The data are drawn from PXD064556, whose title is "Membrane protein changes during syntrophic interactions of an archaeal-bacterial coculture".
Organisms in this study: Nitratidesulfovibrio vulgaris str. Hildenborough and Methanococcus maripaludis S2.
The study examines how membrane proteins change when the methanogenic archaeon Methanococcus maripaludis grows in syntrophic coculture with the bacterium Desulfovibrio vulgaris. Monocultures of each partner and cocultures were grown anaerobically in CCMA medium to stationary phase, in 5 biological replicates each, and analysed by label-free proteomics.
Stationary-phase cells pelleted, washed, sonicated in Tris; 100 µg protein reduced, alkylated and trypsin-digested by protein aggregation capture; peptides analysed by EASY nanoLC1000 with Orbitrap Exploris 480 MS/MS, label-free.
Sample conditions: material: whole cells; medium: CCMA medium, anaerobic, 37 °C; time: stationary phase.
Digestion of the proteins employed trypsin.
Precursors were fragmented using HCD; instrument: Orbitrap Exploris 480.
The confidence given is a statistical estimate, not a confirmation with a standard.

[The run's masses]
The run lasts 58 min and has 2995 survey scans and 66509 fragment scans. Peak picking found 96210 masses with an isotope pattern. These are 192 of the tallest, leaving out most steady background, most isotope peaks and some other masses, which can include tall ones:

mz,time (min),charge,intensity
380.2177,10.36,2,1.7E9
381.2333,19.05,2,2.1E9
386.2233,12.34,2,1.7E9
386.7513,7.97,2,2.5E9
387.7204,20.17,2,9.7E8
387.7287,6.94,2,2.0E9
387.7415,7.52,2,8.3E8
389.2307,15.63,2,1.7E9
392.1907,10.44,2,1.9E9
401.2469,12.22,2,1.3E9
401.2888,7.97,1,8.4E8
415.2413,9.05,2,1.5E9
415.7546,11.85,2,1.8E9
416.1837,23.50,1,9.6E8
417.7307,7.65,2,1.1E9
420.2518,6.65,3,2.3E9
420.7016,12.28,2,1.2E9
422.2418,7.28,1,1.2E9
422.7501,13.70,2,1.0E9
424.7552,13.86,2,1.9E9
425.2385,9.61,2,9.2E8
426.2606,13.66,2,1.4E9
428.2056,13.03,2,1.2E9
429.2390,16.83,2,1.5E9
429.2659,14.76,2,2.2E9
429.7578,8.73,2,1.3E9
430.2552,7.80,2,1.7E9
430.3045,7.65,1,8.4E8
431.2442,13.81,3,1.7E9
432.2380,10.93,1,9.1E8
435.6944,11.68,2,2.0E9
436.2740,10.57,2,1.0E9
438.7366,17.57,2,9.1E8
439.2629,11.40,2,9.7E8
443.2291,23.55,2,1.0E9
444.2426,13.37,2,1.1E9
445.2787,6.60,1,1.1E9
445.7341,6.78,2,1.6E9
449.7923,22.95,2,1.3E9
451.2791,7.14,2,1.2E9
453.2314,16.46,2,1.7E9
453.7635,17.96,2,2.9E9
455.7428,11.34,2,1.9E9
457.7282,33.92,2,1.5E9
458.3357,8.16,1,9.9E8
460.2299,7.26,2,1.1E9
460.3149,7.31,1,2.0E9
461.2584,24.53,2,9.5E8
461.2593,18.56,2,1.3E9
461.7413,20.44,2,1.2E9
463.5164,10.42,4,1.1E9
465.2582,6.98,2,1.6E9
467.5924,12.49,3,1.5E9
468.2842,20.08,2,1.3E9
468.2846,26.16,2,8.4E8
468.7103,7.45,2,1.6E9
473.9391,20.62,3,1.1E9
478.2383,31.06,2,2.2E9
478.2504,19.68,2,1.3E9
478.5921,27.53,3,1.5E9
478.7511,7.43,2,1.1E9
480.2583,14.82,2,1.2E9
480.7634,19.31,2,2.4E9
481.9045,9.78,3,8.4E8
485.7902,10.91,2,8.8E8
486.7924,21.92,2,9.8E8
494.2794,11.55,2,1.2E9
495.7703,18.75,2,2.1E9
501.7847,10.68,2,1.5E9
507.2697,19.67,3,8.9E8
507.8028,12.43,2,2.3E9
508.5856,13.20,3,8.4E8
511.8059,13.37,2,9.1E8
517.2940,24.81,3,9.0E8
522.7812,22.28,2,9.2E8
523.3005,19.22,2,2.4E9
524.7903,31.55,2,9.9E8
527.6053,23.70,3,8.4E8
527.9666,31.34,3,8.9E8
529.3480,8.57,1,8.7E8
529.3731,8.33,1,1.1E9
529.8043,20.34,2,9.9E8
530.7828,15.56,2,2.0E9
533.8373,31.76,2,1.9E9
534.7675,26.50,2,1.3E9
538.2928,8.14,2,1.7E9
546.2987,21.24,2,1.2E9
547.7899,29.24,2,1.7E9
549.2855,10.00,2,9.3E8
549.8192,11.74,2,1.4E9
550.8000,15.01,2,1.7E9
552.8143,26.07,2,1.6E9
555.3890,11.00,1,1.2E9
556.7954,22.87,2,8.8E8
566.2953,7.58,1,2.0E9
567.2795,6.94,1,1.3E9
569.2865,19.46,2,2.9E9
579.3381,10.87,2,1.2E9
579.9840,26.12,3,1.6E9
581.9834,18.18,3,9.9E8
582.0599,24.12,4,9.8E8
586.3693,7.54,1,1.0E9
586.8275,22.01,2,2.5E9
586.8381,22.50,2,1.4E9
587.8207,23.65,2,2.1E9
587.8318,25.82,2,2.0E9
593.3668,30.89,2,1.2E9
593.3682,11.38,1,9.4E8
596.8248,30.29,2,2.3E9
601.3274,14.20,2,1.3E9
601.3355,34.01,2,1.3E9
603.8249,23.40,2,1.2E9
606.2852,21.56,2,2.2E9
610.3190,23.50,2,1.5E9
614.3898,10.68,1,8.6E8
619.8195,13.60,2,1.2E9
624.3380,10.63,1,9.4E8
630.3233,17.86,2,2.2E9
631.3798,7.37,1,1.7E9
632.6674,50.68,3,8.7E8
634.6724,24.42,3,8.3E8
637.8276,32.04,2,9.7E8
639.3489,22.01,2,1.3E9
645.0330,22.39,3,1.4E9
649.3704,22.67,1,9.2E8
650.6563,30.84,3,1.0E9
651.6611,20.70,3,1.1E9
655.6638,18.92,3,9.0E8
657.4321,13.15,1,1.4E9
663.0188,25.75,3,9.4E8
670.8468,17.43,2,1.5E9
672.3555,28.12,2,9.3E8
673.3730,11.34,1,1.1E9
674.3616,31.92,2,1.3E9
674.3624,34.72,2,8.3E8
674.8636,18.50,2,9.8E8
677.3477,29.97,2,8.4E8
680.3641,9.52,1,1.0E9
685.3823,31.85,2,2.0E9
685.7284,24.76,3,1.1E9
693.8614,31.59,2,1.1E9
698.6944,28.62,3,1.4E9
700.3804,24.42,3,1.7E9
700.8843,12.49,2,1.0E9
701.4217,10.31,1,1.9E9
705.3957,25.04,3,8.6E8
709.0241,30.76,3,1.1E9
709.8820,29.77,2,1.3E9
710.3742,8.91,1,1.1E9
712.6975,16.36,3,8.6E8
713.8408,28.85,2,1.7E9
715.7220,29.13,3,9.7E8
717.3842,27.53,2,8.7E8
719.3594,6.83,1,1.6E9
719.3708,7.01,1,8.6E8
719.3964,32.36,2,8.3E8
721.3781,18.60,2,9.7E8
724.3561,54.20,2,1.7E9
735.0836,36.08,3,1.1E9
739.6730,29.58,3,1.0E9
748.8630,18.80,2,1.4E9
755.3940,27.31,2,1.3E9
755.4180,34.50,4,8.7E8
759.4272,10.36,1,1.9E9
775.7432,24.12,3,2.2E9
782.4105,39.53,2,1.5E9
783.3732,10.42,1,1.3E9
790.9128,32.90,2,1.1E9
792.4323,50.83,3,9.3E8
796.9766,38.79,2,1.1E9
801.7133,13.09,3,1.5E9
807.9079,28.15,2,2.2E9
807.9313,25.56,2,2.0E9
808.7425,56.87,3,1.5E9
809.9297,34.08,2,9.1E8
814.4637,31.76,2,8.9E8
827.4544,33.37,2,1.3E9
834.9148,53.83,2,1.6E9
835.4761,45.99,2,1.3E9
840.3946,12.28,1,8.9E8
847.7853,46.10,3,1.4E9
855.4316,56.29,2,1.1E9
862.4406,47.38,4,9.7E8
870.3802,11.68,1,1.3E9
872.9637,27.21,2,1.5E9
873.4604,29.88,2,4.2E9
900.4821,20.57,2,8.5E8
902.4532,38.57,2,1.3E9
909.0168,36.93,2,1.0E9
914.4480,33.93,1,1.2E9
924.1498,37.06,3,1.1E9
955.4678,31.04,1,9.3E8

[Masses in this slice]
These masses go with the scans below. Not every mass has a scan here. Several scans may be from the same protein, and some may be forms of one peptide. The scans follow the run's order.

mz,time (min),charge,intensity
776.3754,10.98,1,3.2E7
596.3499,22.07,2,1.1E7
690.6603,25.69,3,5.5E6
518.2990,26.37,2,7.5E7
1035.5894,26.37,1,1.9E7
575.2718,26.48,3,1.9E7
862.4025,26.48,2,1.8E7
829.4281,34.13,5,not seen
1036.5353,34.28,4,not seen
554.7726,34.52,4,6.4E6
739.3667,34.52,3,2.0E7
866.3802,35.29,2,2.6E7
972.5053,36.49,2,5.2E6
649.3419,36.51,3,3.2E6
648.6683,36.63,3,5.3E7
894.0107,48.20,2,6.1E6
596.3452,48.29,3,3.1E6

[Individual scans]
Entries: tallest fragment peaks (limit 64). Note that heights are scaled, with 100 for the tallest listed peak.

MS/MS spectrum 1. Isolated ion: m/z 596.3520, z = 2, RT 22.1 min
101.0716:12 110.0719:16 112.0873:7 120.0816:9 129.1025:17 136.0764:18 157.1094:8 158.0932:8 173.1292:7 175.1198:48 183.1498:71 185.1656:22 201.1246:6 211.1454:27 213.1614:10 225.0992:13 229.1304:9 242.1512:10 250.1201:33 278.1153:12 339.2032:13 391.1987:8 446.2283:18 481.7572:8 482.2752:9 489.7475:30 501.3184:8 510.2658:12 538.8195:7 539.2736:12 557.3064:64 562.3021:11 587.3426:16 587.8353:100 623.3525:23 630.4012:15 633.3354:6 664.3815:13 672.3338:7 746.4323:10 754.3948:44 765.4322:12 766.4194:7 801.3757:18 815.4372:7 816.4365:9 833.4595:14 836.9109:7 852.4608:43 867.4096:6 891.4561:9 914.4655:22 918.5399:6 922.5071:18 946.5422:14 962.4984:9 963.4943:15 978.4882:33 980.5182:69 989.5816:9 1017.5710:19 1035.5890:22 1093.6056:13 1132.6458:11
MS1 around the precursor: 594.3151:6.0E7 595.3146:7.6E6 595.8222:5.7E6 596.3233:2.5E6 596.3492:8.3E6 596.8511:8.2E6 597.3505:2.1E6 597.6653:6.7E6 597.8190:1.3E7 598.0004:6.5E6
Best hit: RIYEALSLAR, very high, 99%
Protein: Cysteine--tRNA ligase (cysS, Q72BQ5, Nitratidesulfovibrio vulgaris)
What each peak is:
101.0716 12 unknown
110.0719 16 unknown
112.0873 7 immonium R-NH3
120.0816 9 unknown
129.1025 17 unknown
136.0764 18 immonium Y
157.1094 8 y1-H2O
158.0932 8 y1-NH3
173.1292 7 unknown
175.1198 48 y1
183.1498 71 unknown
185.1656 22 unknown
201.1246 6 unknown
211.1454 27 unknown
213.1614 10 unknown
225.0992 13 unknown
229.1304 9 y2-NH3
242.1512 10 unknown
250.1201 33 unknown
278.1153 12 unknown
339.2032 13 unknown
391.1987 8 unknown
446.2283 18 unknown
481.7572 8 unknown
482.2752 9 unknown
489.7475 30 unknown
501.3184 8 unknown
510.2658 12 unknown
538.8195 7 unknown
539.2736 12 unknown
557.3064 64 unknown
562.3021 11 b4
587.3426 16 parent-H2O^2+
587.8353 100 parent-NH3^2+
623.3525 23 unknown
630.4012 15 y6
633.3354 6 b5
664.3815 13 unknown
672.3338 7 unknown
746.4323 10 b6
754.3948 44 unknown
765.4322 12 unknown
766.4194 7 unknown
801.3757 18 unknown
815.4372 7 b7-H2O
816.4365 9 b7-NH3
833.4595 14 b7
836.9109 7 unknown
852.4608 43 unknown
867.4096 6 unknown
891.4561 9 unknown
914.4655 22 unknown
918.5399 6 unknown
922.5071 18 y8
946.5422 14 b8
962.4984 9 unknown
963.4943 15 unknown
978.4882 33 unknown
980.5182 69 unknown
989.5816 9 a9
1017.5710 19 b9
1035.5890 22 y9
1093.6056 13 unknown
1132.6458 11 unknown

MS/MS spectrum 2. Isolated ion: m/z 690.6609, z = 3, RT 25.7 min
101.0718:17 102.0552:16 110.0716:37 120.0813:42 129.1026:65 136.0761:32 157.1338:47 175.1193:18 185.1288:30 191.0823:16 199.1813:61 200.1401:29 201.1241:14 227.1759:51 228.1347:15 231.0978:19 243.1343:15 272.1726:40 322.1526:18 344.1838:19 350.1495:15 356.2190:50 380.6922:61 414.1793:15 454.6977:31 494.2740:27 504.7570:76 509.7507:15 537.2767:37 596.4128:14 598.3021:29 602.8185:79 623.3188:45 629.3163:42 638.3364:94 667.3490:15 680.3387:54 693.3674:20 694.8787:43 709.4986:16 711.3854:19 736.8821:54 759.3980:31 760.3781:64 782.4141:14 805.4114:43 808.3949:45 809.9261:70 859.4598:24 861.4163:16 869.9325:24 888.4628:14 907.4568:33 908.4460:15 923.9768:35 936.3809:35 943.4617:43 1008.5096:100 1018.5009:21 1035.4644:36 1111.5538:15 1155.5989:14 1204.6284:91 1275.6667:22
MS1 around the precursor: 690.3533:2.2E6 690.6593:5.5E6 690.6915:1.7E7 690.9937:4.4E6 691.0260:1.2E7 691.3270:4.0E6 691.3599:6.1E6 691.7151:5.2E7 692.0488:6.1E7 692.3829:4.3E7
Best hit: YWMHNGFVQVDAEKMSK, high, 90%
Protein: Cysteine--tRNA ligase (cysS, Q72BQ5, Nitratidesulfovibrio vulgaris)
What each peak is:
101.0718 17 immonium Q
102.0552 16 immonium E
110.0716 37 immonium H
120.0813 42 immonium F
129.1026 65 y1-H2O
136.0761 32 immonium Y
157.1338 47 unknown
175.1193 18 unknown
185.1288 30 unknown
191.0823 16 unknown
199.1813 61 unknown
200.1401 29 unknown
201.1241 14 unknown
227.1759 51 unknown
228.1347 15 unknown
231.0978 19 unknown
243.1343 15 unknown
272.1726 40 unknown
322.1526 18 a2
344.1838 19 unknown
350.1495 15 b2
356.2190 50 unknown
380.6922 61 unknown
414.1793 15 unknown
454.6977 31 unknown
494.2740 27 unknown
504.7570 76 unknown
509.7507 15 y9-NH3^2+
537.2767 37 unknown
596.4128 14 unknown
598.3021 29 unknown
602.8185 79 unknown
623.3188 45 unknown
629.3163 42 unknown
638.3364 94 unknown
667.3490 15 unknown
680.3387 54 unknown
693.3674 20 y6
694.8787 43 unknown
709.4986 16 unknown
711.3854 19 unknown
736.8821 54 unknown
759.3980 31 unknown
760.3781 64 unknown
782.4141 14 unknown
805.4114 43 unknown
808.3949 45 y7
809.9261 70 unknown
859.4598 24 unknown
861.4163 16 unknown
869.9325 24 unknown
888.4628 14 unknown
907.4568 33 y8
908.4460 15 unknown
923.9768 35 unknown
936.3809 35 b7
943.4617 43 unknown
1008.5096 100 unknown
1018.5009 21 y9-NH3
1035.4644 36 b8
1111.5538 15 unknown
1155.5989 14 unknown
1204.6284 91 unknown
1275.6667 22 unknown
Likely also present: ALFEHLAAEEAKHEATFR, charge 3, m/z 690.69; its peaks: 175.1193 y1; 185.1288 b2; 494.2740 y4; 598.3021 b5; 623.3188 y5; 711.3854 b6; 760.3781 y6; 1111.5538 b10

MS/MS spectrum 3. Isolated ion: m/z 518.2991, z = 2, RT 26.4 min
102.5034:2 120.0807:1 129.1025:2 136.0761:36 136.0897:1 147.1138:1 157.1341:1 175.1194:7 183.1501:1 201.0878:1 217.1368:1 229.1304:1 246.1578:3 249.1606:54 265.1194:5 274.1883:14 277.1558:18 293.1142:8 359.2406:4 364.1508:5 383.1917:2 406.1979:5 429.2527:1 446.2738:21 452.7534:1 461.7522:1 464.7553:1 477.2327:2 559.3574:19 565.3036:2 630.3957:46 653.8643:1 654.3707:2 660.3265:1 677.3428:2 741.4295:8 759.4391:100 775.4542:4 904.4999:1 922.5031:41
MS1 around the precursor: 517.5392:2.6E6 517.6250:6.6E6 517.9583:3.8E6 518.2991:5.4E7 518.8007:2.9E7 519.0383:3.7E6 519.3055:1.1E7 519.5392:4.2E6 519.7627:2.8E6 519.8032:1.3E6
Relative to scan 1, the neutral mass is about 156.11 Da lighter. Recurring here: that scan's y1, y6 and y8. Moved by the same mass: scan 1's b4 to 406.1979 (b3 here), b5 to 477.2327 (b4 here).
Best hit: IYEALSLAR, very high, 99%
Protein: Cysteine--tRNA ligase (cysS, Q72BQ5, Nitratidesulfovibrio vulgaris)
What each peak is:
102.5034 2 unknown
120.0807 1 unknown
129.1025 2 unknown
136.0761 36 immonium Y
136.0897 1 unknown
147.1138 1 unknown
157.1341 1 unknown
175.1194 7 y1
183.1501 1 unknown
201.0878 1 int. EA
217.1368 1 unknown
229.1304 1 y2-NH3
246.1578 3 y2
249.1606 54 a2
265.1194 5 int. YE-CO
274.1883 14 unknown
277.1558 18 b2
293.1142 8 int. YE
359.2406 4 y3
364.1508 5 int. YEA
383.1917 2 unknown
406.1979 5 b3
429.2527 1 unknown
446.2738 21 y4
452.7534 1 y8-H2O^2+
461.7522 1 y8^2+
464.7553 1 unknown
477.2327 2 b4
559.3574 19 y5
565.3036 2 unknown
630.3957 46 y6
653.8643 1 unknown
654.3707 2 unknown
660.3265 1 unknown
677.3428 2 unknown
741.4295 8 y7-H2O
759.4391 100 y7
775.4542 4 unknown
904.4999 1 y8-H2O
922.5031 41 y8

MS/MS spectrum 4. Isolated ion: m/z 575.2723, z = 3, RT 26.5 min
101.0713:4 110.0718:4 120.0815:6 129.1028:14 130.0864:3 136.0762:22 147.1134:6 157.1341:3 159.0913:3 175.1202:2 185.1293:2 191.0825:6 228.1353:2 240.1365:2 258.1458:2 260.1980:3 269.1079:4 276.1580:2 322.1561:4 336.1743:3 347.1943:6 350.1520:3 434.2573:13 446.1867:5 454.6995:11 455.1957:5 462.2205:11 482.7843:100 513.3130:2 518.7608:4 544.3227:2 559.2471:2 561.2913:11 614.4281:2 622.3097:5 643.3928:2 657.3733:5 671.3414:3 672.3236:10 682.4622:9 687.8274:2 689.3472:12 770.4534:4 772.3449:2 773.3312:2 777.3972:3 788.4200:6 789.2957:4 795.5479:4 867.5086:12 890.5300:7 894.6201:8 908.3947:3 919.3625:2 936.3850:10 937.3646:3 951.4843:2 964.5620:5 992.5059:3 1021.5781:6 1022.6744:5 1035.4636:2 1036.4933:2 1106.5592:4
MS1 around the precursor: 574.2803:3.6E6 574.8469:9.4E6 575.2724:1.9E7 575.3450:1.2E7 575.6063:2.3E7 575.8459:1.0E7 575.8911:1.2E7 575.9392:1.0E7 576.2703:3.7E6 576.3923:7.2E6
Against scan 2, this peptide measures about 346.17 Da lighter. Recurring here: scan 2's b2, b7 and b8. Moved by the same mass: that scan's y6 to 347.1943 (y3 here), y7 to 462.2205 (y4 here), y8 to 561.2913 (y5 here).
Best hit: YWMHNGFVQVDAEK, very high, 99%
Protein: Cysteine--tRNA ligase (cysS, Q72BQ5, Nitratidesulfovibrio vulgaris)
What each peak is:
101.0713 4 immonium Q
110.0718 4 immonium H
120.0815 6 immonium F
129.1028 14 y1-H2O
130.0864 3 y1-NH3
136.0762 22 immonium Y
147.1134 6 y1
157.1341 3 unknown
159.0913 3 immonium W
175.1202 2 unknown
185.1293 2 unknown
191.0825 6 unknown
228.1353 2 unknown
240.1365 2 unknown
258.1458 2 y2-H2O
260.1980 3 unknown
269.1079 4 unknown
276.1580 2 y2
322.1561 4 a2
336.1743 3 y6-H2O^2+
347.1943 6 y3
350.1520 3 b2
434.2573 13 unknown
446.1867 5 unknown
454.6995 11 unknown
455.1957 5 unknown
462.2205 11 y4
482.7843 100 unknown
513.3130 2 unknown
518.7608 4 unknown
544.3227 2 unknown
559.2471 2 unknown
561.2913 11 y5
614.4281 2 unknown
622.3097 5 y11^2+
643.3928 2 unknown
657.3733 5 unknown
671.3414 3 y6-H2O
672.3236 10 y6-NH3
682.4622 9 unknown
687.8274 2 y12^2+
689.3472 12 y6
770.4534 4 unknown
772.3449 2 unknown
773.3312 2 unknown
777.3972 3 unknown
788.4200 6 y7
789.2957 4 unknown
795.5479 4 unknown
867.5086 12 unknown
890.5300 7 unknown
894.6201 8 unknown
908.3947 3 a7
919.3625 2 b7-NH3
936.3850 10 b7
937.3646 3 unknown
951.4843 2 unknown
964.5620 5 unknown
992.5059 3 y9
1021.5781 6 unknown
1022.6744 5 unknown
1035.4636 2 b8
1036.4933 2 unknown
1106.5592 4 y10
Likely also present: ALPPLGSPAGLR, charge 2, m/z 574.85; its peaks: 175.1202 y1; 185.1293 b2; 513.3130 y5; 657.3733 y7; 770.4534 y8; 867.5086 y9; 964.5620 y10

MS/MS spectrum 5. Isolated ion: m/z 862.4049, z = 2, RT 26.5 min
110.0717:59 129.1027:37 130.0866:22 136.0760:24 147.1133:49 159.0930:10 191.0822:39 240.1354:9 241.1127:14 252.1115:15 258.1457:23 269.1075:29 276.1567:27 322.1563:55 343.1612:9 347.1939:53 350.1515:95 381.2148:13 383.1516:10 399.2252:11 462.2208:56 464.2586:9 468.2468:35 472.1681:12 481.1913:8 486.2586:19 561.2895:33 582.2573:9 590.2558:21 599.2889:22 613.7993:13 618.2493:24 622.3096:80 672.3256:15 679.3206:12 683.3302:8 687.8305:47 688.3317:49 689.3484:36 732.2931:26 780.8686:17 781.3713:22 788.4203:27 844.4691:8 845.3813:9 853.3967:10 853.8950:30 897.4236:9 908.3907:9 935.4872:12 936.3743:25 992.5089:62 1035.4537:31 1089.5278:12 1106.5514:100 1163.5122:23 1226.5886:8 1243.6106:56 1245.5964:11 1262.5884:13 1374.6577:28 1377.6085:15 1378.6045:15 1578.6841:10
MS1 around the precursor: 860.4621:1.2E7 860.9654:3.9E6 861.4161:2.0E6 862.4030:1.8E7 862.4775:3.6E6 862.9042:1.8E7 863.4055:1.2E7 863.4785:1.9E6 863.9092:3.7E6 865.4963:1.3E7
Same neutral mass as scan 4, at another charge and at about the same time. Shared peaks include scan 4's y4, y5, y6, y7, y9, y10, y11^2+ and y12^2+.
Best hit: YWMHNGFVQVDAEK, very high, 99%
Protein: Cysteine--tRNA ligase (cysS, Q72BQ5, Nitratidesulfovibrio vulgaris)
What each peak is:
110.0717 59 immonium H
129.1027 37 y1-H2O
130.0866 22 y1-NH3
136.0760 24 immonium Y
147.1133 49 y1
159.0930 10 immonium W
191.0822 39 unknown
240.1354 9 unknown
241.1127 14 int. MH-CO
252.1115 15 int. HN
258.1457 23 y2-H2O
269.1075 29 int. MH
276.1567 27 y2
322.1563 55 a2
343.1612 9 int. QVD
347.1939 53 y3
350.1515 95 b2
381.2148 13 unknown
383.1516 10 int. MHN
399.2252 11 unknown
462.2208 56 y4
464.2586 9 unknown
468.2468 35 y8^2+
472.1681 12 unknown
481.1913 8 b3
486.2586 19 unknown
561.2895 33 y5
582.2573 9 b9^2+
590.2558 21 a4
599.2889 22 unknown
613.7993 13 y11-NH3^2+
618.2493 24 b4
622.3096 80 y11^2+
672.3256 15 y6-NH3
679.3206 12 y12-NH3^2+
683.3302 8 unknown
687.8305 47 y12^2+
688.3317 49 y12^2+ isotope
689.3484 36 y6
732.2931 26 b5
780.8686 17 y13^2+
781.3713 22 y13^2+ isotope
788.4203 27 y7
844.4691 8 unknown
845.3813 9 unknown
853.3967 10 parent-H2O^2+
853.8950 30 parent-NH3^2+
897.4236 9 unknown
908.3907 9 unknown
935.4872 12 y8
936.3743 25 unknown
992.5089 62 y9
1035.4537 31 b8
1089.5278 12 y10-NH3
1106.5514 100 y10
1163.5122 23 b9
1226.5886 8 y11-NH3
1243.6106 56 y11
1245.5964 11 unknown
1262.5884 13 b10
1374.6577 28 y12
1377.6085 15 b11
1378.6045 15 b11 isotope
1578.6841 10 unknown

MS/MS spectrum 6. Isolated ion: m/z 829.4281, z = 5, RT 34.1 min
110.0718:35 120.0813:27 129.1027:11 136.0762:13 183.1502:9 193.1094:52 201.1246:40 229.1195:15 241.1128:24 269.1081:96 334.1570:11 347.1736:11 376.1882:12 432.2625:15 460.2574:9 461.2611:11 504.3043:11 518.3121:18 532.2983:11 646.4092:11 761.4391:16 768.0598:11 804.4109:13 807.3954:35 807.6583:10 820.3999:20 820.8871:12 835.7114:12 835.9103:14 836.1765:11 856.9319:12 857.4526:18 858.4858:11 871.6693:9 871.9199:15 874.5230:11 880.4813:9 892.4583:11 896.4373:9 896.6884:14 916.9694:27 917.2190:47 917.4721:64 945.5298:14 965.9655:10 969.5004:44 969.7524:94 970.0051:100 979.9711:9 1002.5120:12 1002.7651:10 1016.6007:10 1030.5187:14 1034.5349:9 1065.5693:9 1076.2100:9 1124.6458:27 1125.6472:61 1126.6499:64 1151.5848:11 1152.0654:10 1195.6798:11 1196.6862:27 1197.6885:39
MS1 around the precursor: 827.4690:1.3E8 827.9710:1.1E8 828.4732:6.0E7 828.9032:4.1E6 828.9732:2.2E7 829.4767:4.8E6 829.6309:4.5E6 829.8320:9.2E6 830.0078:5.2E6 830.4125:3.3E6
Best hit: HMPLPLDIHGGGQDLIFPHHENEIAQTEAALDKPFVR, high, 90%
Protein: Cysteine--tRNA ligase (cysS, Q72BQ5, Nitratidesulfovibrio vulgaris)
What each peak is:
110.0718 35 immonium H
120.0813 27 immonium F
129.1027 11 unknown
136.0762 13 unknown
183.1502 9 unknown
193.1094 52 unknown
201.1246 40 unknown
229.1195 15 unknown
241.1128 24 a2
269.1081 96 b2
334.1570 11 unknown
347.1736 11 unknown
376.1882 12 unknown
432.2625 15 unknown
460.2574 9 unknown
461.2611 11 unknown
504.3043 11 unknown
518.3121 18 y4
532.2983 11 unknown
646.4092 11 y5
761.4391 16 y6
768.0598 11 y20^3+
804.4109 13 b7
807.3954 35 unknown
807.6583 10 unknown
820.3999 20 unknown
820.8871 12 unknown
835.7114 12 unknown
835.9103 14 unknown
836.1765 11 unknown
856.9319 12 unknown
857.4526 18 unknown
858.4858 11 unknown
871.6693 9 unknown
871.9199 15 unknown
874.5230 11 y7
880.4813 9 unknown
892.4583 11 unknown
896.4373 9 unknown
896.6884 14 unknown
916.9694 27 unknown
917.2190 47 unknown
917.4721 64 unknown
945.5298 14 unknown
965.9655 10 unknown
969.5004 44 unknown
969.7524 94 unknown
970.0051 100 b18^2+
979.9711 9 unknown
1002.5120 12 unknown
1002.7651 10 unknown
1016.6007 10 y9
1030.5187 14 y28^3+
1034.5349 9 y18^2+
1065.5693 9 unknown
1076.2100 9 y29^3+
1124.6458 27 unknown
1125.6472 61 unknown
1126.6499 64 unknown
1151.5848 11 y20^2+
1152.0654 10 unknown
1195.6798 11 unknown
1196.6862 27 unknown
1197.6885 39 unknown

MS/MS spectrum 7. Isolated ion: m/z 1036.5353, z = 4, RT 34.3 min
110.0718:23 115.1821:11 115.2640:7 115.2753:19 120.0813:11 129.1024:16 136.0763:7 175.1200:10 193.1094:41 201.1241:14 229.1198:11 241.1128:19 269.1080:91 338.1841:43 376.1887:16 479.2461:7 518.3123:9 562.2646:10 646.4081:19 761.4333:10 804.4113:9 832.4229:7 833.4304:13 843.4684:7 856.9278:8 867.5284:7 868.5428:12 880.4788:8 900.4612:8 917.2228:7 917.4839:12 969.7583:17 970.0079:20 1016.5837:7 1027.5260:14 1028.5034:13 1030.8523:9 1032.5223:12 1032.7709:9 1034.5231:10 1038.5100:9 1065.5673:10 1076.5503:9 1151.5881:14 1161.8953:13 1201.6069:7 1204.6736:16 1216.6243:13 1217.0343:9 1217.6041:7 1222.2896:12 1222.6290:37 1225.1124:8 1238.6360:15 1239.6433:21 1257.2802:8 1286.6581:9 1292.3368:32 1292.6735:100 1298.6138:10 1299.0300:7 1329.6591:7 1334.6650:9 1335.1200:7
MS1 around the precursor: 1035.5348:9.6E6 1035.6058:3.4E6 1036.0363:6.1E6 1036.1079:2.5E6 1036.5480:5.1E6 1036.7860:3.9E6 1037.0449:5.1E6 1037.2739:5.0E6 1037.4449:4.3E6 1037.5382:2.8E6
The same neutral mass as scan 6, in a different charge state and at about the same time. The peaks in common include scan 6's b7, b18^2+, y4, y5, y6, y9, y18^2+ and y20^2+.
Best hit: HMPLPLDIHGGGQDLIFPHHENEIAQTEAALDKPFVR, high, 90%
Protein: Cysteine--tRNA ligase (cysS, Q72BQ5, Nitratidesulfovibrio vulgaris)
What each peak is:
110.0718 23 immonium H
115.1821 11 unknown
115.2640 7 unknown
115.2753 19 unknown
120.0813 11 immonium F
129.1024 16 unknown
136.0763 7 unknown
175.1200 10 y1
193.1094 41 unknown
201.1241 14 unknown
229.1198 11 unknown
241.1128 19 a2
269.1080 91 b2
338.1841 43 unknown
376.1887 16 unknown
479.2461 7 b4
518.3123 9 y4
562.2646 10 unknown
646.4081 19 y5
761.4333 10 y6
804.4113 9 b7
832.4229 7 unknown
833.4304 13 unknown
843.4684 7 unknown
856.9278 8 unknown
867.5284 7 unknown
868.5428 12 unknown
880.4788 8 unknown
900.4612 8 unknown
917.2228 7 unknown
917.4839 12 b8
969.7583 17 unknown
970.0079 20 b18^2+
1016.5837 7 y9
1027.5260 14 unknown
1028.5034 13 unknown
1030.8523 9 unknown
1032.5223 12 unknown
1032.7709 9 unknown
1034.5231 10 y18^2+
1038.5100 9 unknown
1065.5673 10 unknown
1076.5503 9 unknown
1151.5881 14 y20^2+
1161.8953 13 unknown
1201.6069 7 unknown
1204.6736 16 unknown
1216.6243 13 y21-NH3^2+
1217.0343 9 unknown
1217.6041 7 unknown
1222.2896 12 y33^3+
1222.6290 37 y33^3+ isotope
1225.1124 8 y21^2+
1238.6360 15 unknown
1239.6433 21 unknown
1257.2802 8 unknown
1286.6581 9 unknown
1292.3368 32 y35^3+
1292.6735 100 y35^3+ isotope
1298.6138 10 unknown
1299.0300 7 unknown
1329.6591 7 unknown
1334.6650 9 unknown
1335.1200 7 unknown

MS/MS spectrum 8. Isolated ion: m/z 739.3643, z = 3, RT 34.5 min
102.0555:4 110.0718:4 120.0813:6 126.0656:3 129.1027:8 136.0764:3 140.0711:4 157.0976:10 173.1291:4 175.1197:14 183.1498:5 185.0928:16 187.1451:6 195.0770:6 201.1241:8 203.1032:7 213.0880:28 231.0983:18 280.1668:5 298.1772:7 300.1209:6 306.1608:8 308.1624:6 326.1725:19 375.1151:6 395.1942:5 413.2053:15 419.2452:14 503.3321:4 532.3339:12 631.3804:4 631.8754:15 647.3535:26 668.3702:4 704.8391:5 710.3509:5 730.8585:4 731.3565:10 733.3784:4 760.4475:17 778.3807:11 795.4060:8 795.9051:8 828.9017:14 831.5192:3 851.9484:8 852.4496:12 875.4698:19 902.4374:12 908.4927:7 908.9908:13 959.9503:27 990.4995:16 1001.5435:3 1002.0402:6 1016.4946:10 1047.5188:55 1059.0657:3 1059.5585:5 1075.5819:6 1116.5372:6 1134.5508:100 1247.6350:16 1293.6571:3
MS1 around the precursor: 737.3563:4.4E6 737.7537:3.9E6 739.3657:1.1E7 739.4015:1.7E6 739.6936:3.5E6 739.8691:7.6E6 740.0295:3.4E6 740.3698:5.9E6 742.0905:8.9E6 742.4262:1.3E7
Best hit: SPIDFTFDSMDEAEKSLKR, very high, 99%
Protein: Cysteine--tRNA ligase (cysS, Q72BQ5, Nitratidesulfovibrio vulgaris)
What each peak is:
102.0555 4 immonium E
110.0718 4 unknown
120.0813 6 immonium F
126.0656 3 unknown
129.1027 8 unknown
136.0764 3 unknown
140.0711 4 unknown
157.0976 10 a2
173.1291 4 unknown
175.1197 14 y1
183.1498 5 unknown
185.0928 16 b2
187.1451 6 unknown
195.0770 6 unknown
201.1241 8 unknown
203.1032 7 unknown
213.0880 28 unknown
231.0983 18 unknown
280.1668 5 b3-H2O
298.1772 7 b3
300.1209 6 unknown
306.1608 8 unknown
308.1624 6 unknown
326.1725 19 int. PID
375.1151 6 unknown
395.1942 5 b4-H2O
413.2053 15 b4
419.2452 14 unknown
503.3321 4 y4
532.3339 12 unknown
631.3804 4 unknown
631.8754 15 unknown
647.3535 26 unknown
668.3702 4 unknown
704.8391 5 y12^2+
710.3509 5 y18^3+
730.8585 4 unknown
731.3565 10 unknown
733.3784 4 unknown
760.4475 17 unknown
778.3807 11 y13^2+
795.4060 8 unknown
795.9051 8 unknown
828.9017 14 y14^2+
831.5192 3 unknown
851.9484 8 unknown
852.4496 12 unknown
875.4698 19 unknown
902.4374 12 y15^2+
908.4927 7 unknown
908.9908 13 unknown
959.9503 27 y16^2+
990.4995 16 unknown
1001.5435 3 unknown
1002.0402 6 unknown
1016.4946 10 y17^2+
1047.5188 55 unknown
1059.0657 3 unknown
1059.5585 5 unknown
1075.5819 6 y9
1116.5372 6 unknown
1134.5508 100 unknown
1247.6350 16 unknown
1293.6571 3 y11

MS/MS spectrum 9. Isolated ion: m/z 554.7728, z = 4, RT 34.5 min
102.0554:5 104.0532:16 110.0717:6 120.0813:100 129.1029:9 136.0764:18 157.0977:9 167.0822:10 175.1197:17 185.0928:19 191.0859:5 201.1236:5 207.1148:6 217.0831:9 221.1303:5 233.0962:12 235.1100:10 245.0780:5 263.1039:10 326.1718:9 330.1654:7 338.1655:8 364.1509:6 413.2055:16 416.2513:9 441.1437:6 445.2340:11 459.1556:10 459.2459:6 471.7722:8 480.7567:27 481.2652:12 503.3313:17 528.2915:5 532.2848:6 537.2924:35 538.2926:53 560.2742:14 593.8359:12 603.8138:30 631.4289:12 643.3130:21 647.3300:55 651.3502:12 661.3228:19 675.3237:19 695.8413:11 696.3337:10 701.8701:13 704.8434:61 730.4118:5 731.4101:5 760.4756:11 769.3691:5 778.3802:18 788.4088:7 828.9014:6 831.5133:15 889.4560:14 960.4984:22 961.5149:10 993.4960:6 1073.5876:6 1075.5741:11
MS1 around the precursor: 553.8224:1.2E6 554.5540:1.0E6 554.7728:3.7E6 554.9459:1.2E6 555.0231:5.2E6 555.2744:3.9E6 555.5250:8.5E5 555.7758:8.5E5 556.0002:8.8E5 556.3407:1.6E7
The same neutral mass as scan 8, in a different charge state and at about the same time. Recurring here: scan 8's b2, b4, y1, y4, y9, y12^2+, y13^2+ and y14^2+.
Best hit: SPIDFTFDSMDEAEKSLKR, very high, 98%
Protein: Cysteine--tRNA ligase (cysS, Q72BQ5, Nitratidesulfovibrio vulgaris)
What each peak is:
102.0554 5 immonium E
104.0532 16 immonium M
110.0717 6 unknown
120.0813 100 immonium F
129.1029 9 unknown
136.0764 18 unknown
157.0977 9 a2
167.0822 10 b2-H2O
175.1197 17 y1
185.0928 19 b2
191.0859 5 unknown
201.1236 5 int. SL
207.1148 6 unknown
217.0831 9 int. DE-CO
221.1303 5 unknown
233.0962 12 unknown
235.1100 10 int. DF-CO
245.0780 5 int. DE
263.1039 10 int. DF
326.1718 9 int. PID
330.1654 7 unknown
338.1655 8 unknown
364.1509 6 int. DFT
413.2055 16 b4
416.2513 9 unknown
441.1437 6 unknown
445.2340 11 unknown
459.1556 10 unknown
459.2459 6 unknown
471.7722 8 y8-H2O^2+
480.7567 27 unknown
481.2652 12 unknown
503.3313 17 y4
528.2915 5 unknown
532.2848 6 unknown
537.2924 35 unknown
538.2926 53 y9^2+
560.2742 14 b5
593.8359 12 unknown
603.8138 30 y10^2+
631.4289 12 y5
643.3130 21 b6-H2O
647.3300 55 y11^2+
651.3502 12 unknown
661.3228 19 b6
675.3237 19 unknown
695.8413 11 y12-H2O^2+
696.3337 10 y12-NH3^2+
701.8701 13 unknown
704.8434 61 y12^2+
730.4118 5 unknown
731.4101 5 unknown
760.4756 11 y6
769.3691 5 y13-H2O^2+
778.3802 18 y13^2+
788.4088 7 unknown
828.9014 6 y14^2+
831.5133 15 y7
889.4560 14 unknown
960.4984 22 unknown
961.5149 10 unknown
993.4960 6 unknown
1073.5876 6 unknown
1075.5741 11 y9

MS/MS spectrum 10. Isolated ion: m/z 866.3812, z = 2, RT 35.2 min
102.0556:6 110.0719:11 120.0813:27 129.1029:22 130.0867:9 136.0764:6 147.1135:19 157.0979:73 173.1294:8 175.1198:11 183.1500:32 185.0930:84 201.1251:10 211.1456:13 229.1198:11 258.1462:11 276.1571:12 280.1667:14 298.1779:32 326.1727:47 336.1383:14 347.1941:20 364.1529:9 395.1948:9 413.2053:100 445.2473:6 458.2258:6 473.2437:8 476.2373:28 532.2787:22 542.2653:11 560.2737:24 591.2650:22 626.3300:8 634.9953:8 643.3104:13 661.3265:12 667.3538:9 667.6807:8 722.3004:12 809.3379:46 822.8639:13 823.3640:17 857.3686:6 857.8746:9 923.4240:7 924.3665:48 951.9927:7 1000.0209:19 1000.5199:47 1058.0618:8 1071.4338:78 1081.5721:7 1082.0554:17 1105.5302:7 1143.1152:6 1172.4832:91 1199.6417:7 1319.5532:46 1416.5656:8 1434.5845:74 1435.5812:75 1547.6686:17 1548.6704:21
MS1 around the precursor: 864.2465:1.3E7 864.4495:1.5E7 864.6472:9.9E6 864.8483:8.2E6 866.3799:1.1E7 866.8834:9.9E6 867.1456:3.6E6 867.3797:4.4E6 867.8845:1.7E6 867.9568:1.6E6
Relative to scan 9, this peptide measures about 484.31 Da lighter. The peaks in common include scan 9's b2, b4, b5 and b6. Shifted by that mass: scan 9's y5 to 147.1135 (y1 here), y6 to 276.1571 (y2 here), y7 to 347.1941 (y3 here), y9 to 591.2650 (y5 here).
Best hit: SPIDFTFDSMDEAEK, very high, 99%
Protein: Cysteine--tRNA ligase (cysS, Q72BQ5, Nitratidesulfovibrio vulgaris)
What each peak is:
102.0556 6 immonium E
110.0719 11 unknown
120.0813 27 immonium F
129.1029 22 y1-H2O
130.0867 9 y1-NH3
136.0764 6 unknown
147.1135 19 y1
157.0979 73 a2
173.1294 8 unknown
175.1198 11 unknown
183.1500 32 int. PI-CO
185.0930 84 b2
201.1251 10 int. ID-CO
211.1456 13 int. PI
229.1198 11 int. ID
258.1462 11 y2-H2O
276.1571 12 y2
280.1667 14 b3-H2O
298.1779 32 b3
326.1727 47 int. PID
336.1383 14 unknown
347.1941 20 y3
364.1529 9 int. DFT
395.1948 9 b4-H2O
413.2053 100 b4
445.2473 6 unknown
458.2258 6 y4-H2O
473.2437 8 int. PIDF
476.2373 28 y4
532.2787 22 a5
542.2653 11 b5-H2O
560.2737 24 b5
591.2650 22 y5
626.3300 8 unknown
634.9953 8 unknown
643.3104 13 b6-H2O
661.3265 12 b6
667.3538 9 unknown
667.6807 8 unknown
722.3004 12 y6
809.3379 46 y7
822.8639 13 y14^2+
823.3640 17 y14^2+ isotope
857.3686 6 parent-H2O^2+
857.8746 9 parent-H2O^2+ isotope
923.4240 7 b8
924.3665 48 y8
951.9927 7 unknown
1000.0209 19 unknown
1000.5199 47 unknown
1058.0618 8 unknown
1071.4338 78 y9
1081.5721 7 unknown
1082.0554 17 unknown
1105.5302 7 unknown
1143.1152 6 unknown
1172.4832 91 y10
1199.6417 7 unknown
1319.5532 46 y11
1416.5656 8 y12-H2O
1434.5845 74 y12
1435.5812 75 y12 isotope
1547.6686 17 y13
1548.6704 21 y13 isotope

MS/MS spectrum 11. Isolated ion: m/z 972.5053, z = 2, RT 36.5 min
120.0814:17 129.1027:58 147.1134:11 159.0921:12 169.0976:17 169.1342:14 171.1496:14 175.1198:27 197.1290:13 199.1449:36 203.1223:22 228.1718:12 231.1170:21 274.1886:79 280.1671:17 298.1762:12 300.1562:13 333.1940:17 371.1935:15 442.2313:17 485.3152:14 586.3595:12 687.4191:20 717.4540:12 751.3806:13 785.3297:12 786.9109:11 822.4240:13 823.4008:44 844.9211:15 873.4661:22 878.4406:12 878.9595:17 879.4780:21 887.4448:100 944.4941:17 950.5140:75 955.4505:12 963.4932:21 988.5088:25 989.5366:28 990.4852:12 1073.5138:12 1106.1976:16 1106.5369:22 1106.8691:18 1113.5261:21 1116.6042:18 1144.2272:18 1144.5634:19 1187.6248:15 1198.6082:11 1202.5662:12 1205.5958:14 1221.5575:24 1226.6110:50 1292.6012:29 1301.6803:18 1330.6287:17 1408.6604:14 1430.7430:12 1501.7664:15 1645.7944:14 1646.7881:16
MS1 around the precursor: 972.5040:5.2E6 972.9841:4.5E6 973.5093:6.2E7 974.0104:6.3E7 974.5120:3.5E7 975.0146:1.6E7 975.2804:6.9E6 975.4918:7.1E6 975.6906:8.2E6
Best hit: VVVPAFGAEEGWDTPAGLK with an M+1 precursor, high, 90%
What each peak is:
120.0814 17 immonium F
129.1027 58 y1-H2O
147.1134 11 y1
159.0921 12 immonium W
169.0976 17 unknown
169.1342 14 unknown
171.1496 14 a2
175.1198 27 unknown
197.1290 13 unknown
199.1449 36 b2
203.1223 22 unknown
228.1718 12 unknown
231.1170 21 unknown
274.1886 79 unknown
280.1671 17 unknown
298.1762 12 unknown
300.1562 13 unknown
333.1940 17 unknown
371.1935 15 unknown
442.2313 17 unknown
485.3152 14 y5
586.3595 12 y6
687.4191 20 unknown
717.4540 12 unknown
751.3806 13 unknown
785.3297 12 unknown
786.9109 11 unknown
822.4240 13 unknown
823.4008 44 y16^2+
844.9211 15 unknown
873.4661 22 unknown
878.4406 12 unknown
878.9595 17 unknown
879.4780 21 unknown
887.4448 100 unknown
944.4941 17 y9
950.5140 75 unknown
955.4505 12 unknown
963.4932 21 parent-NH3^2+
988.5088 25 unknown
989.5366 28 unknown
990.4852 12 unknown
1073.5138 12 y10
1106.1976 16 unknown
1106.5369 22 unknown
1106.8691 18 unknown
1113.5261 21 unknown
1116.6042 18 unknown
1144.2272 18 unknown
1144.5634 19 unknown
1187.6248 15 unknown
1198.6082 11 unknown
1202.5662 12 y11
1205.5958 14 unknown
1221.5575 24 unknown
1226.6110 50 unknown
1292.6012 29 unknown
1301.6803 18 unknown
1330.6287 17 y13
1408.6604 14 unknown
1430.7430 12 unknown
1501.7664 15 unknown
1645.7944 14 y16
1646.7881 16 y16 isotope

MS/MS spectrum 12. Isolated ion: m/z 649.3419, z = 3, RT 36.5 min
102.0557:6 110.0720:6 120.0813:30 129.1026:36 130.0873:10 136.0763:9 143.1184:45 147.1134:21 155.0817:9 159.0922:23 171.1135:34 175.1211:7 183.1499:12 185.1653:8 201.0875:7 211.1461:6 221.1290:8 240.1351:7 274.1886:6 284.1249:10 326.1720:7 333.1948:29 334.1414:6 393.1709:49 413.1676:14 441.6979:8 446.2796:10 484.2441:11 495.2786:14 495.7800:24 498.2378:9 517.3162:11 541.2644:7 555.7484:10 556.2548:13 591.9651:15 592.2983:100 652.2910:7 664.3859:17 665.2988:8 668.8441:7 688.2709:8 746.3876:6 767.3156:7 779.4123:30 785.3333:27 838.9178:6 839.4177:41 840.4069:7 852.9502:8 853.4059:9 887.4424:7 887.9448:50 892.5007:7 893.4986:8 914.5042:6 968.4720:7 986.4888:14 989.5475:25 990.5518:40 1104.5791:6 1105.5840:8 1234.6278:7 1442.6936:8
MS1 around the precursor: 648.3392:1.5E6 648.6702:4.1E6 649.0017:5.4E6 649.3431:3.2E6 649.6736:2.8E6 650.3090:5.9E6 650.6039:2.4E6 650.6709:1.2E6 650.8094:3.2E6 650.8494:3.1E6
Best hit: VAPGEEKEDPLDFALWK with an M+2 precursor, high, 90%
Protein: Cysteine--tRNA ligase (cysS, Q72BQ5, Nitratidesulfovibrio vulgaris)
What each peak is:
102.0557 6 immonium E
110.0720 6 unknown
120.0813 30 immonium F
129.1026 36 y1-H2O
130.0873 10 y1-NH3
136.0763 9 unknown
143.1184 45 a2
147.1134 21 y1
155.0817 9 unknown
159.0922 23 immonium W
171.1135 34 b2
175.1211 7 unknown
183.1499 12 unknown
185.1653 8 unknown
201.0875 7 unknown
211.1461 6 unknown
221.1290 8 unknown
240.1351 7 unknown
274.1886 6 unknown
284.1249 10 int. PGE
326.1720 7 int. DPL
333.1948 29 y2
334.1414 6 int. DFA
393.1709 49 unknown
413.1676 14 int. PGEE
441.6979 8 unknown
446.2796 10 y3
484.2441 11 unknown
495.2786 14 y8^2+
495.7800 24 y8^2+ isotope
498.2378 9 unknown
517.3162 11 y4
541.2644 7 int. PGEEK
555.7484 10 unknown
556.2548 13 unknown
591.9651 15 y15^3+
592.2983 100 y15^3+ isotope
652.2910 7 unknown
664.3859 17 y5
665.2988 8 unknown
668.8441 7 unknown
688.2709 8 unknown
746.3876 6 unknown
767.3156 7 unknown
779.4123 30 y6
785.3333 27 unknown
838.9178 6 y14^2+
839.4177 41 y14^2+ isotope
840.4069 7 b8
852.9502 8 unknown
853.4059 9 unknown
887.4424 7 y15^2+
887.9448 50 y15^2+ isotope
892.5007 7 y7
893.4986 8 y7 isotope
914.5042 6 unknown
968.4720 7 unknown
986.4888 14 unknown
989.5475 25 y8
990.5518 40 y8 isotope
1104.5791 6 y9
1105.5840 8 y9 isotope
1234.6278 7 unknown
1442.6936 8 unknown

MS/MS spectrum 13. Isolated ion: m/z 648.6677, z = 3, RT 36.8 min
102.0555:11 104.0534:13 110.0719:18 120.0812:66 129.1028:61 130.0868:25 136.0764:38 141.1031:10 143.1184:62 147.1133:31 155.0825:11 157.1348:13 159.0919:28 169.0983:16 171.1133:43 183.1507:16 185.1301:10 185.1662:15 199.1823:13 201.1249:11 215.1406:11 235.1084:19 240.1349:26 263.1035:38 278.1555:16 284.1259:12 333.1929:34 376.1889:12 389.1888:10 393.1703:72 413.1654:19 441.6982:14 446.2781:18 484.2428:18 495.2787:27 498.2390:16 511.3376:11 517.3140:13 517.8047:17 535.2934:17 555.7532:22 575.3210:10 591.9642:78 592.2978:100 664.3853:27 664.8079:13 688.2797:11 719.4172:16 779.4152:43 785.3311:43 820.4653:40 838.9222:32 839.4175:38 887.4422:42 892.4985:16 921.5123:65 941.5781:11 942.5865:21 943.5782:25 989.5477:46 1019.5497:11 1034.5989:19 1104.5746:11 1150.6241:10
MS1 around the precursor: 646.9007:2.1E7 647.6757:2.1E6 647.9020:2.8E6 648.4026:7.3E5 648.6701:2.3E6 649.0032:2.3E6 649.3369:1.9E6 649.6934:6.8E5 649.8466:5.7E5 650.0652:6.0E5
Best hit: VAPGEEKEDPLDFALWK, very high, 99%
Protein: Cysteine--tRNA ligase (cysS, Q72BQ5, Nitratidesulfovibrio vulgaris)
What each peak is:
102.0555 11 immonium E
104.0534 13 unknown
110.0719 18 unknown
120.0812 66 immonium F
129.1028 61 y1-H2O
130.0868 25 y1-NH3
136.0764 38 unknown
141.1031 10 unknown
143.1184 62 a2
147.1133 31 y1
155.0825 11 unknown
157.1348 13 unknown
159.0919 28 immonium W
169.0983 16 unknown
171.1133 43 b2
183.1507 16 unknown
185.1301 10 unknown
185.1662 15 unknown
199.1823 13 unknown
201.1249 11 unknown
215.1406 11 unknown
235.1084 19 unknown
240.1349 26 unknown
263.1035 38 unknown
278.1555 16 unknown
284.1259 12 int. PGE
333.1929 34 y2
376.1889 12 int. LDF
389.1888 10 unknown
393.1703 72 unknown
413.1654 19 int. PGEE
441.6982 14 unknown
446.2781 18 y3
484.2428 18 unknown
495.2787 27 y8^2+
498.2390 16 unknown
511.3376 11 unknown
517.3140 13 y4
517.8047 17 unknown
535.2934 17 unknown
555.7532 22 unknown
575.3210 10 unknown
591.9642 78 y15^3+
592.2978 100 y15^3+ isotope
664.3853 27 y5
664.8079 13 unknown
688.2797 11 unknown
719.4172 16 unknown
779.4152 43 y6
785.3311 43 unknown
820.4653 40 unknown
838.9222 32 y14^2+
839.4175 38 y14^2+ isotope
887.4422 42 y15^2+
892.4985 16 y7
921.5123 65 unknown
941.5781 11 unknown
942.5865 21 unknown
943.5782 25 unknown
989.5477 46 y8
1019.5497 11 unknown
1034.5989 19 unknown
1104.5746 11 y9
1150.6241 10 unknown

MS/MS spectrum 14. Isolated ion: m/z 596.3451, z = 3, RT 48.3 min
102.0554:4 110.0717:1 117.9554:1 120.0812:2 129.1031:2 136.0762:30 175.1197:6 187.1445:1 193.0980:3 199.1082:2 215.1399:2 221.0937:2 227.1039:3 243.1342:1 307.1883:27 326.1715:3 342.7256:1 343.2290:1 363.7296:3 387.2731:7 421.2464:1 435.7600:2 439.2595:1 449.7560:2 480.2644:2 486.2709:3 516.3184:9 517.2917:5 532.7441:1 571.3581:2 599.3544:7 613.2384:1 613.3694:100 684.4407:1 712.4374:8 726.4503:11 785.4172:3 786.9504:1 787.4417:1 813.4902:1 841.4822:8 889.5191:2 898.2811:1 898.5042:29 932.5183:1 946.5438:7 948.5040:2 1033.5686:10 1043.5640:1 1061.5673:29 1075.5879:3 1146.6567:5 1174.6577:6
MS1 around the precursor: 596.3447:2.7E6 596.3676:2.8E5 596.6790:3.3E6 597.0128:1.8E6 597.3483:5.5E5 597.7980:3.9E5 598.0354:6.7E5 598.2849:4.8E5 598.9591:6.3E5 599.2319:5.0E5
Best hit: TIRDILEGYLPEVLR, very high, 99%
Protein: Cysteine--tRNA ligase (cysS, Q72BQ5, Nitratidesulfovibrio vulgaris)
What each peak is:
102.0554 4 immonium E
110.0717 1 unknown
117.9554 1 unknown
120.0812 2 unknown
129.1031 2 unknown
136.0762 30 immonium Y
175.1197 6 y1
187.1445 1 a2
193.0980 3 int. GY-CO
199.1082 2 int. PE-CO
215.1399 2 b2
221.0937 2 int. GY
227.1039 3 int. PE
243.1342 1 int. LE
307.1883 27 y5^2+
326.1715 3 int. PEV
342.7256 1 unknown
343.2290 1 unknown
363.7296 3 y6^2+
387.2731 7 y3
421.2464 1 b7^2+
435.7600 2 unknown
439.2595 1 int. LPEV
449.7560 2 b8^2+
480.2644 2 unknown
486.2709 3 b4
516.3184 9 y4
517.2917 5 unknown
532.7441 1 unknown
571.3581 2 a5
599.3544 7 b5
613.2384 1 unknown
613.3694 100 y5
684.4407 1 a6
712.4374 8 b6
726.4503 11 y6
785.4172 3 unknown
786.9504 1 y13^2+
787.4417 1 unknown
813.4902 1 a7
841.4822 8 b7
889.5191 2 y7
898.2811 1 unknown
898.5042 29 b8
932.5183 1 unknown
946.5438 7 y8
948.5040 2 unknown
1033.5686 10 a9
1043.5640 1 b9-H2O
1061.5673 29 b9
1075.5879 3 y9
1146.6567 5 a10
1174.6577 6 b10

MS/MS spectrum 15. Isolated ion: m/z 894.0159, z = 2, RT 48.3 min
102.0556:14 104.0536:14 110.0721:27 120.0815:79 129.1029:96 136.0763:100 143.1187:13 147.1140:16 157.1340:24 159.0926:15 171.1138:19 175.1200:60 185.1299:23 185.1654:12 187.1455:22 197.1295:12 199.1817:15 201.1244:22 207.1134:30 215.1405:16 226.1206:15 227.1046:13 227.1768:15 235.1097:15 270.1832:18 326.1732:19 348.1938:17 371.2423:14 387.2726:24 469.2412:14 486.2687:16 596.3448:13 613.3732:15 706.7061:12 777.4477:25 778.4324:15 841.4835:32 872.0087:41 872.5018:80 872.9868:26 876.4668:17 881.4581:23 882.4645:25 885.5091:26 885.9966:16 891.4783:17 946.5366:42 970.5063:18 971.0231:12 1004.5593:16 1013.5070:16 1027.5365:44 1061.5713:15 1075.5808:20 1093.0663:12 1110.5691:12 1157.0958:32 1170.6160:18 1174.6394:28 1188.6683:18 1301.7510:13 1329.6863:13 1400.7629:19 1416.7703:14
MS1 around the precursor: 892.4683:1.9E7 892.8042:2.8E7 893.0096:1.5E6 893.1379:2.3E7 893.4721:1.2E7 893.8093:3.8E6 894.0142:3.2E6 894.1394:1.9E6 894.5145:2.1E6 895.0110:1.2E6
Same neutral mass as scan 14, in a different charge state and at about the same time. Shared peaks include that scan's b7, b9, b10, y1, y3, y5, y8 and y9.
Best hit: TIRDILEGYLPEVLR, very high, 99%
Protein: Cysteine--tRNA ligase (cysS, Q72BQ5, Nitratidesulfovibrio vulgaris)
What each peak is:
102.0556 14 immonium E
104.0536 14 unknown
110.0721 27 unknown
120.0815 79 unknown
129.1029 96 unknown
136.0763 100 immonium Y
143.1187 13 unknown
147.1140 16 unknown
157.1340 24 unknown
159.0926 15 unknown
171.1138 19 unknown
175.1200 60 y1
185.1299 23 unknown
185.1654 12 unknown
187.1455 22 a2
197.1295 12 b2-H2O
199.1817 15 int. IL-CO
201.1244 22 unknown
207.1134 30 unknown
215.1405 16 b2
226.1206 15 unknown
227.1046 13 int. PE
227.1768 15 int. IL
235.1097 15 unknown
270.1832 18 unknown
326.1732 19 int. PEV
348.1938 17 unknown
371.2423 14 b3
387.2726 24 y3
469.2412 14 b4-NH3
486.2687 16 b4
596.3448 13 y5-NH3
613.3732 15 y5
706.7061 12 unknown
777.4477 25 unknown
778.4324 15 y13-NH3^2+
841.4835 32 b7
872.0087 41 unknown
872.5018 80 y7-NH3
872.9868 26 unknown
876.4668 17 unknown
881.4581 23 unknown
882.4645 25 unknown
885.5091 26 parent-NH3^2+
885.9966 16 unknown
891.4783 17 unknown
946.5366 42 y8
970.5063 18 unknown
971.0231 12 unknown
1004.5593 16 unknown
1013.5070 16 unknown
1027.5365 44 unknown
1061.5713 15 b9
1075.5808 20 y9
1093.0663 12 unknown
1110.5691 12 unknown
1157.0958 32 unknown
1170.6160 18 unknown
1174.6394 28 b10
1188.6683 18 y10
1301.7510 13 y11
1329.6863 13 unknown
1400.7629 19 b12
1416.7703 14 y12

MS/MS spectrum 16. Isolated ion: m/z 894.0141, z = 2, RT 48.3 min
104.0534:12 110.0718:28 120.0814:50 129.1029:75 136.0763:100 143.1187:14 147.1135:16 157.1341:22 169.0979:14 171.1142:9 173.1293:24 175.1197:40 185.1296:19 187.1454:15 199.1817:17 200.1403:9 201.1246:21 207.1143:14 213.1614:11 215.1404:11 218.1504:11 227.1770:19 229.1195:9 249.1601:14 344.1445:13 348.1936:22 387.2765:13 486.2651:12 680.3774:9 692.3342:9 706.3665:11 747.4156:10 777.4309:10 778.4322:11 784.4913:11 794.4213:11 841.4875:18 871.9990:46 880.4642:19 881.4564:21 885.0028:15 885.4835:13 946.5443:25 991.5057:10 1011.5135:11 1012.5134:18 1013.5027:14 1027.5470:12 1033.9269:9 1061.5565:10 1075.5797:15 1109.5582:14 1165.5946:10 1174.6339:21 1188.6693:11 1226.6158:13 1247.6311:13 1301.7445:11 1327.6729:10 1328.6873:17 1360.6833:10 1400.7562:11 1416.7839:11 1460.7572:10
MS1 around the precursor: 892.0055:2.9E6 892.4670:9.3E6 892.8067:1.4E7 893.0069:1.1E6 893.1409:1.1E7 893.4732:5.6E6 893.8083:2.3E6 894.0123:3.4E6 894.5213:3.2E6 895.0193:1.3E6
Same neutral mass as scan 14, at another charge and at about the same time. Recurring here: scan 14's b4, b7, b9, b10, y1, y3, y8 and y9.
Best hit: TIRDILEGYLPEVLR, very high, 99%
Protein: Cysteine--tRNA ligase (cysS, Q72BQ5, Nitratidesulfovibrio vulgaris)
What each peak is:
104.0534 12 unknown
110.0718 28 unknown
120.0814 50 unknown
129.1029 75 unknown
136.0763 100 immonium Y
143.1187 14 unknown
147.1135 16 unknown
157.1341 22 unknown
169.0979 14 unknown
171.1142 9 unknown
173.1293 24 unknown
175.1197 40 y1
185.1296 19 unknown
187.1454 15 a2
199.1817 17 unknown
200.1403 9 unknown
201.1246 21 unknown
207.1143 14 unknown
213.1614 11 unknown
215.1404 11 b2
218.1504 11 unknown
227.1770 19 unknown
229.1195 9 unknown
249.1601 14 unknown
344.1445 13 unknown
348.1936 22 unknown
387.2765 13 y3
486.2651 12 b4
680.3774 9 unknown
692.3342 9 unknown
706.3665 11 unknown
747.4156 10 unknown
777.4309 10 unknown
778.4322 11 y13-NH3^2+
784.4913 11 unknown
794.4213 11 unknown
841.4875 18 b7
871.9990 46 unknown
880.4642 19 unknown
881.4564 21 b8-NH3
885.0028 15 parent-H2O^2+
885.4835 13 parent-NH3^2+
946.5443 25 y8
991.5057 10 unknown
1011.5135 11 unknown
1012.5134 18 unknown
1013.5027 14 unknown
1027.5470 12 unknown
1033.9269 9 unknown
1061.5565 10 b9
1075.5797 15 y9
1109.5582 14 unknown
1165.5946 10 unknown
1174.6339 21 b10
1188.6693 11 y10
1226.6158 13 unknown
1247.6311 13 unknown
1301.7445 11 y11
1327.6729 10 unknown
1328.6873 17 unknown
1360.6833 10 unknown
1400.7562 11 b12
1416.7839 11 y12
1460.7572 10 unknown

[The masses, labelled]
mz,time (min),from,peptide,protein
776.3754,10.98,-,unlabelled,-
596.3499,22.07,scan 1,RIYEALSLAR,cysS
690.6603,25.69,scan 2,YWMHNGFVQVDAEKMSK,cysS
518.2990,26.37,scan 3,IYEALSLAR,cysS
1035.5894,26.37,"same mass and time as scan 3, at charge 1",IYEALSLAR,cysS
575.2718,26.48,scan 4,YWMHNGFVQVDAEK,cysS
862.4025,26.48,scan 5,YWMHNGFVQVDAEK,cysS
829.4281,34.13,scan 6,HMPLPLDIHGGGQDLIFPHHENEIAQTEAALDKPFVR,cysS
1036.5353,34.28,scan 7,HMPLPLDIHGGGQDLIFPHHENEIAQTEAALDKPFVR,cysS
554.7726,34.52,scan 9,SPIDFTFDSMDEAEKSLKR,cysS
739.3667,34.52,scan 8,SPIDFTFDSMDEAEKSLKR,cysS
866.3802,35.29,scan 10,SPIDFTFDSMDEAEK,cysS
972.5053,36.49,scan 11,VVVPAFGAEEGWDTPAGLK with an M+1 precursor,-
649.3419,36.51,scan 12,VAPGEEKEDPLDFALWK with an M+2 precursor,cysS
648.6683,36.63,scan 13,VAPGEEKEDPLDFALWK,cysS
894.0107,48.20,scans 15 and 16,TIRDILEGYLPEVLR,cysS
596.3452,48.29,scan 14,TIRDILEGYLPEVLR,cysS

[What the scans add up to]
- Scans 1, 2, 3, 4, 5, 6, 7, 8, 9, 10, 12, 13, 14, 15 and 16: 9 peptides of Cysteine--tRNA ligase (cysS, Q72BQ5, Nitratidesulfovibrio vulgaris). These scans cover residues 168-184, 215-268, 275-289 and 299-326 of its 485 residues.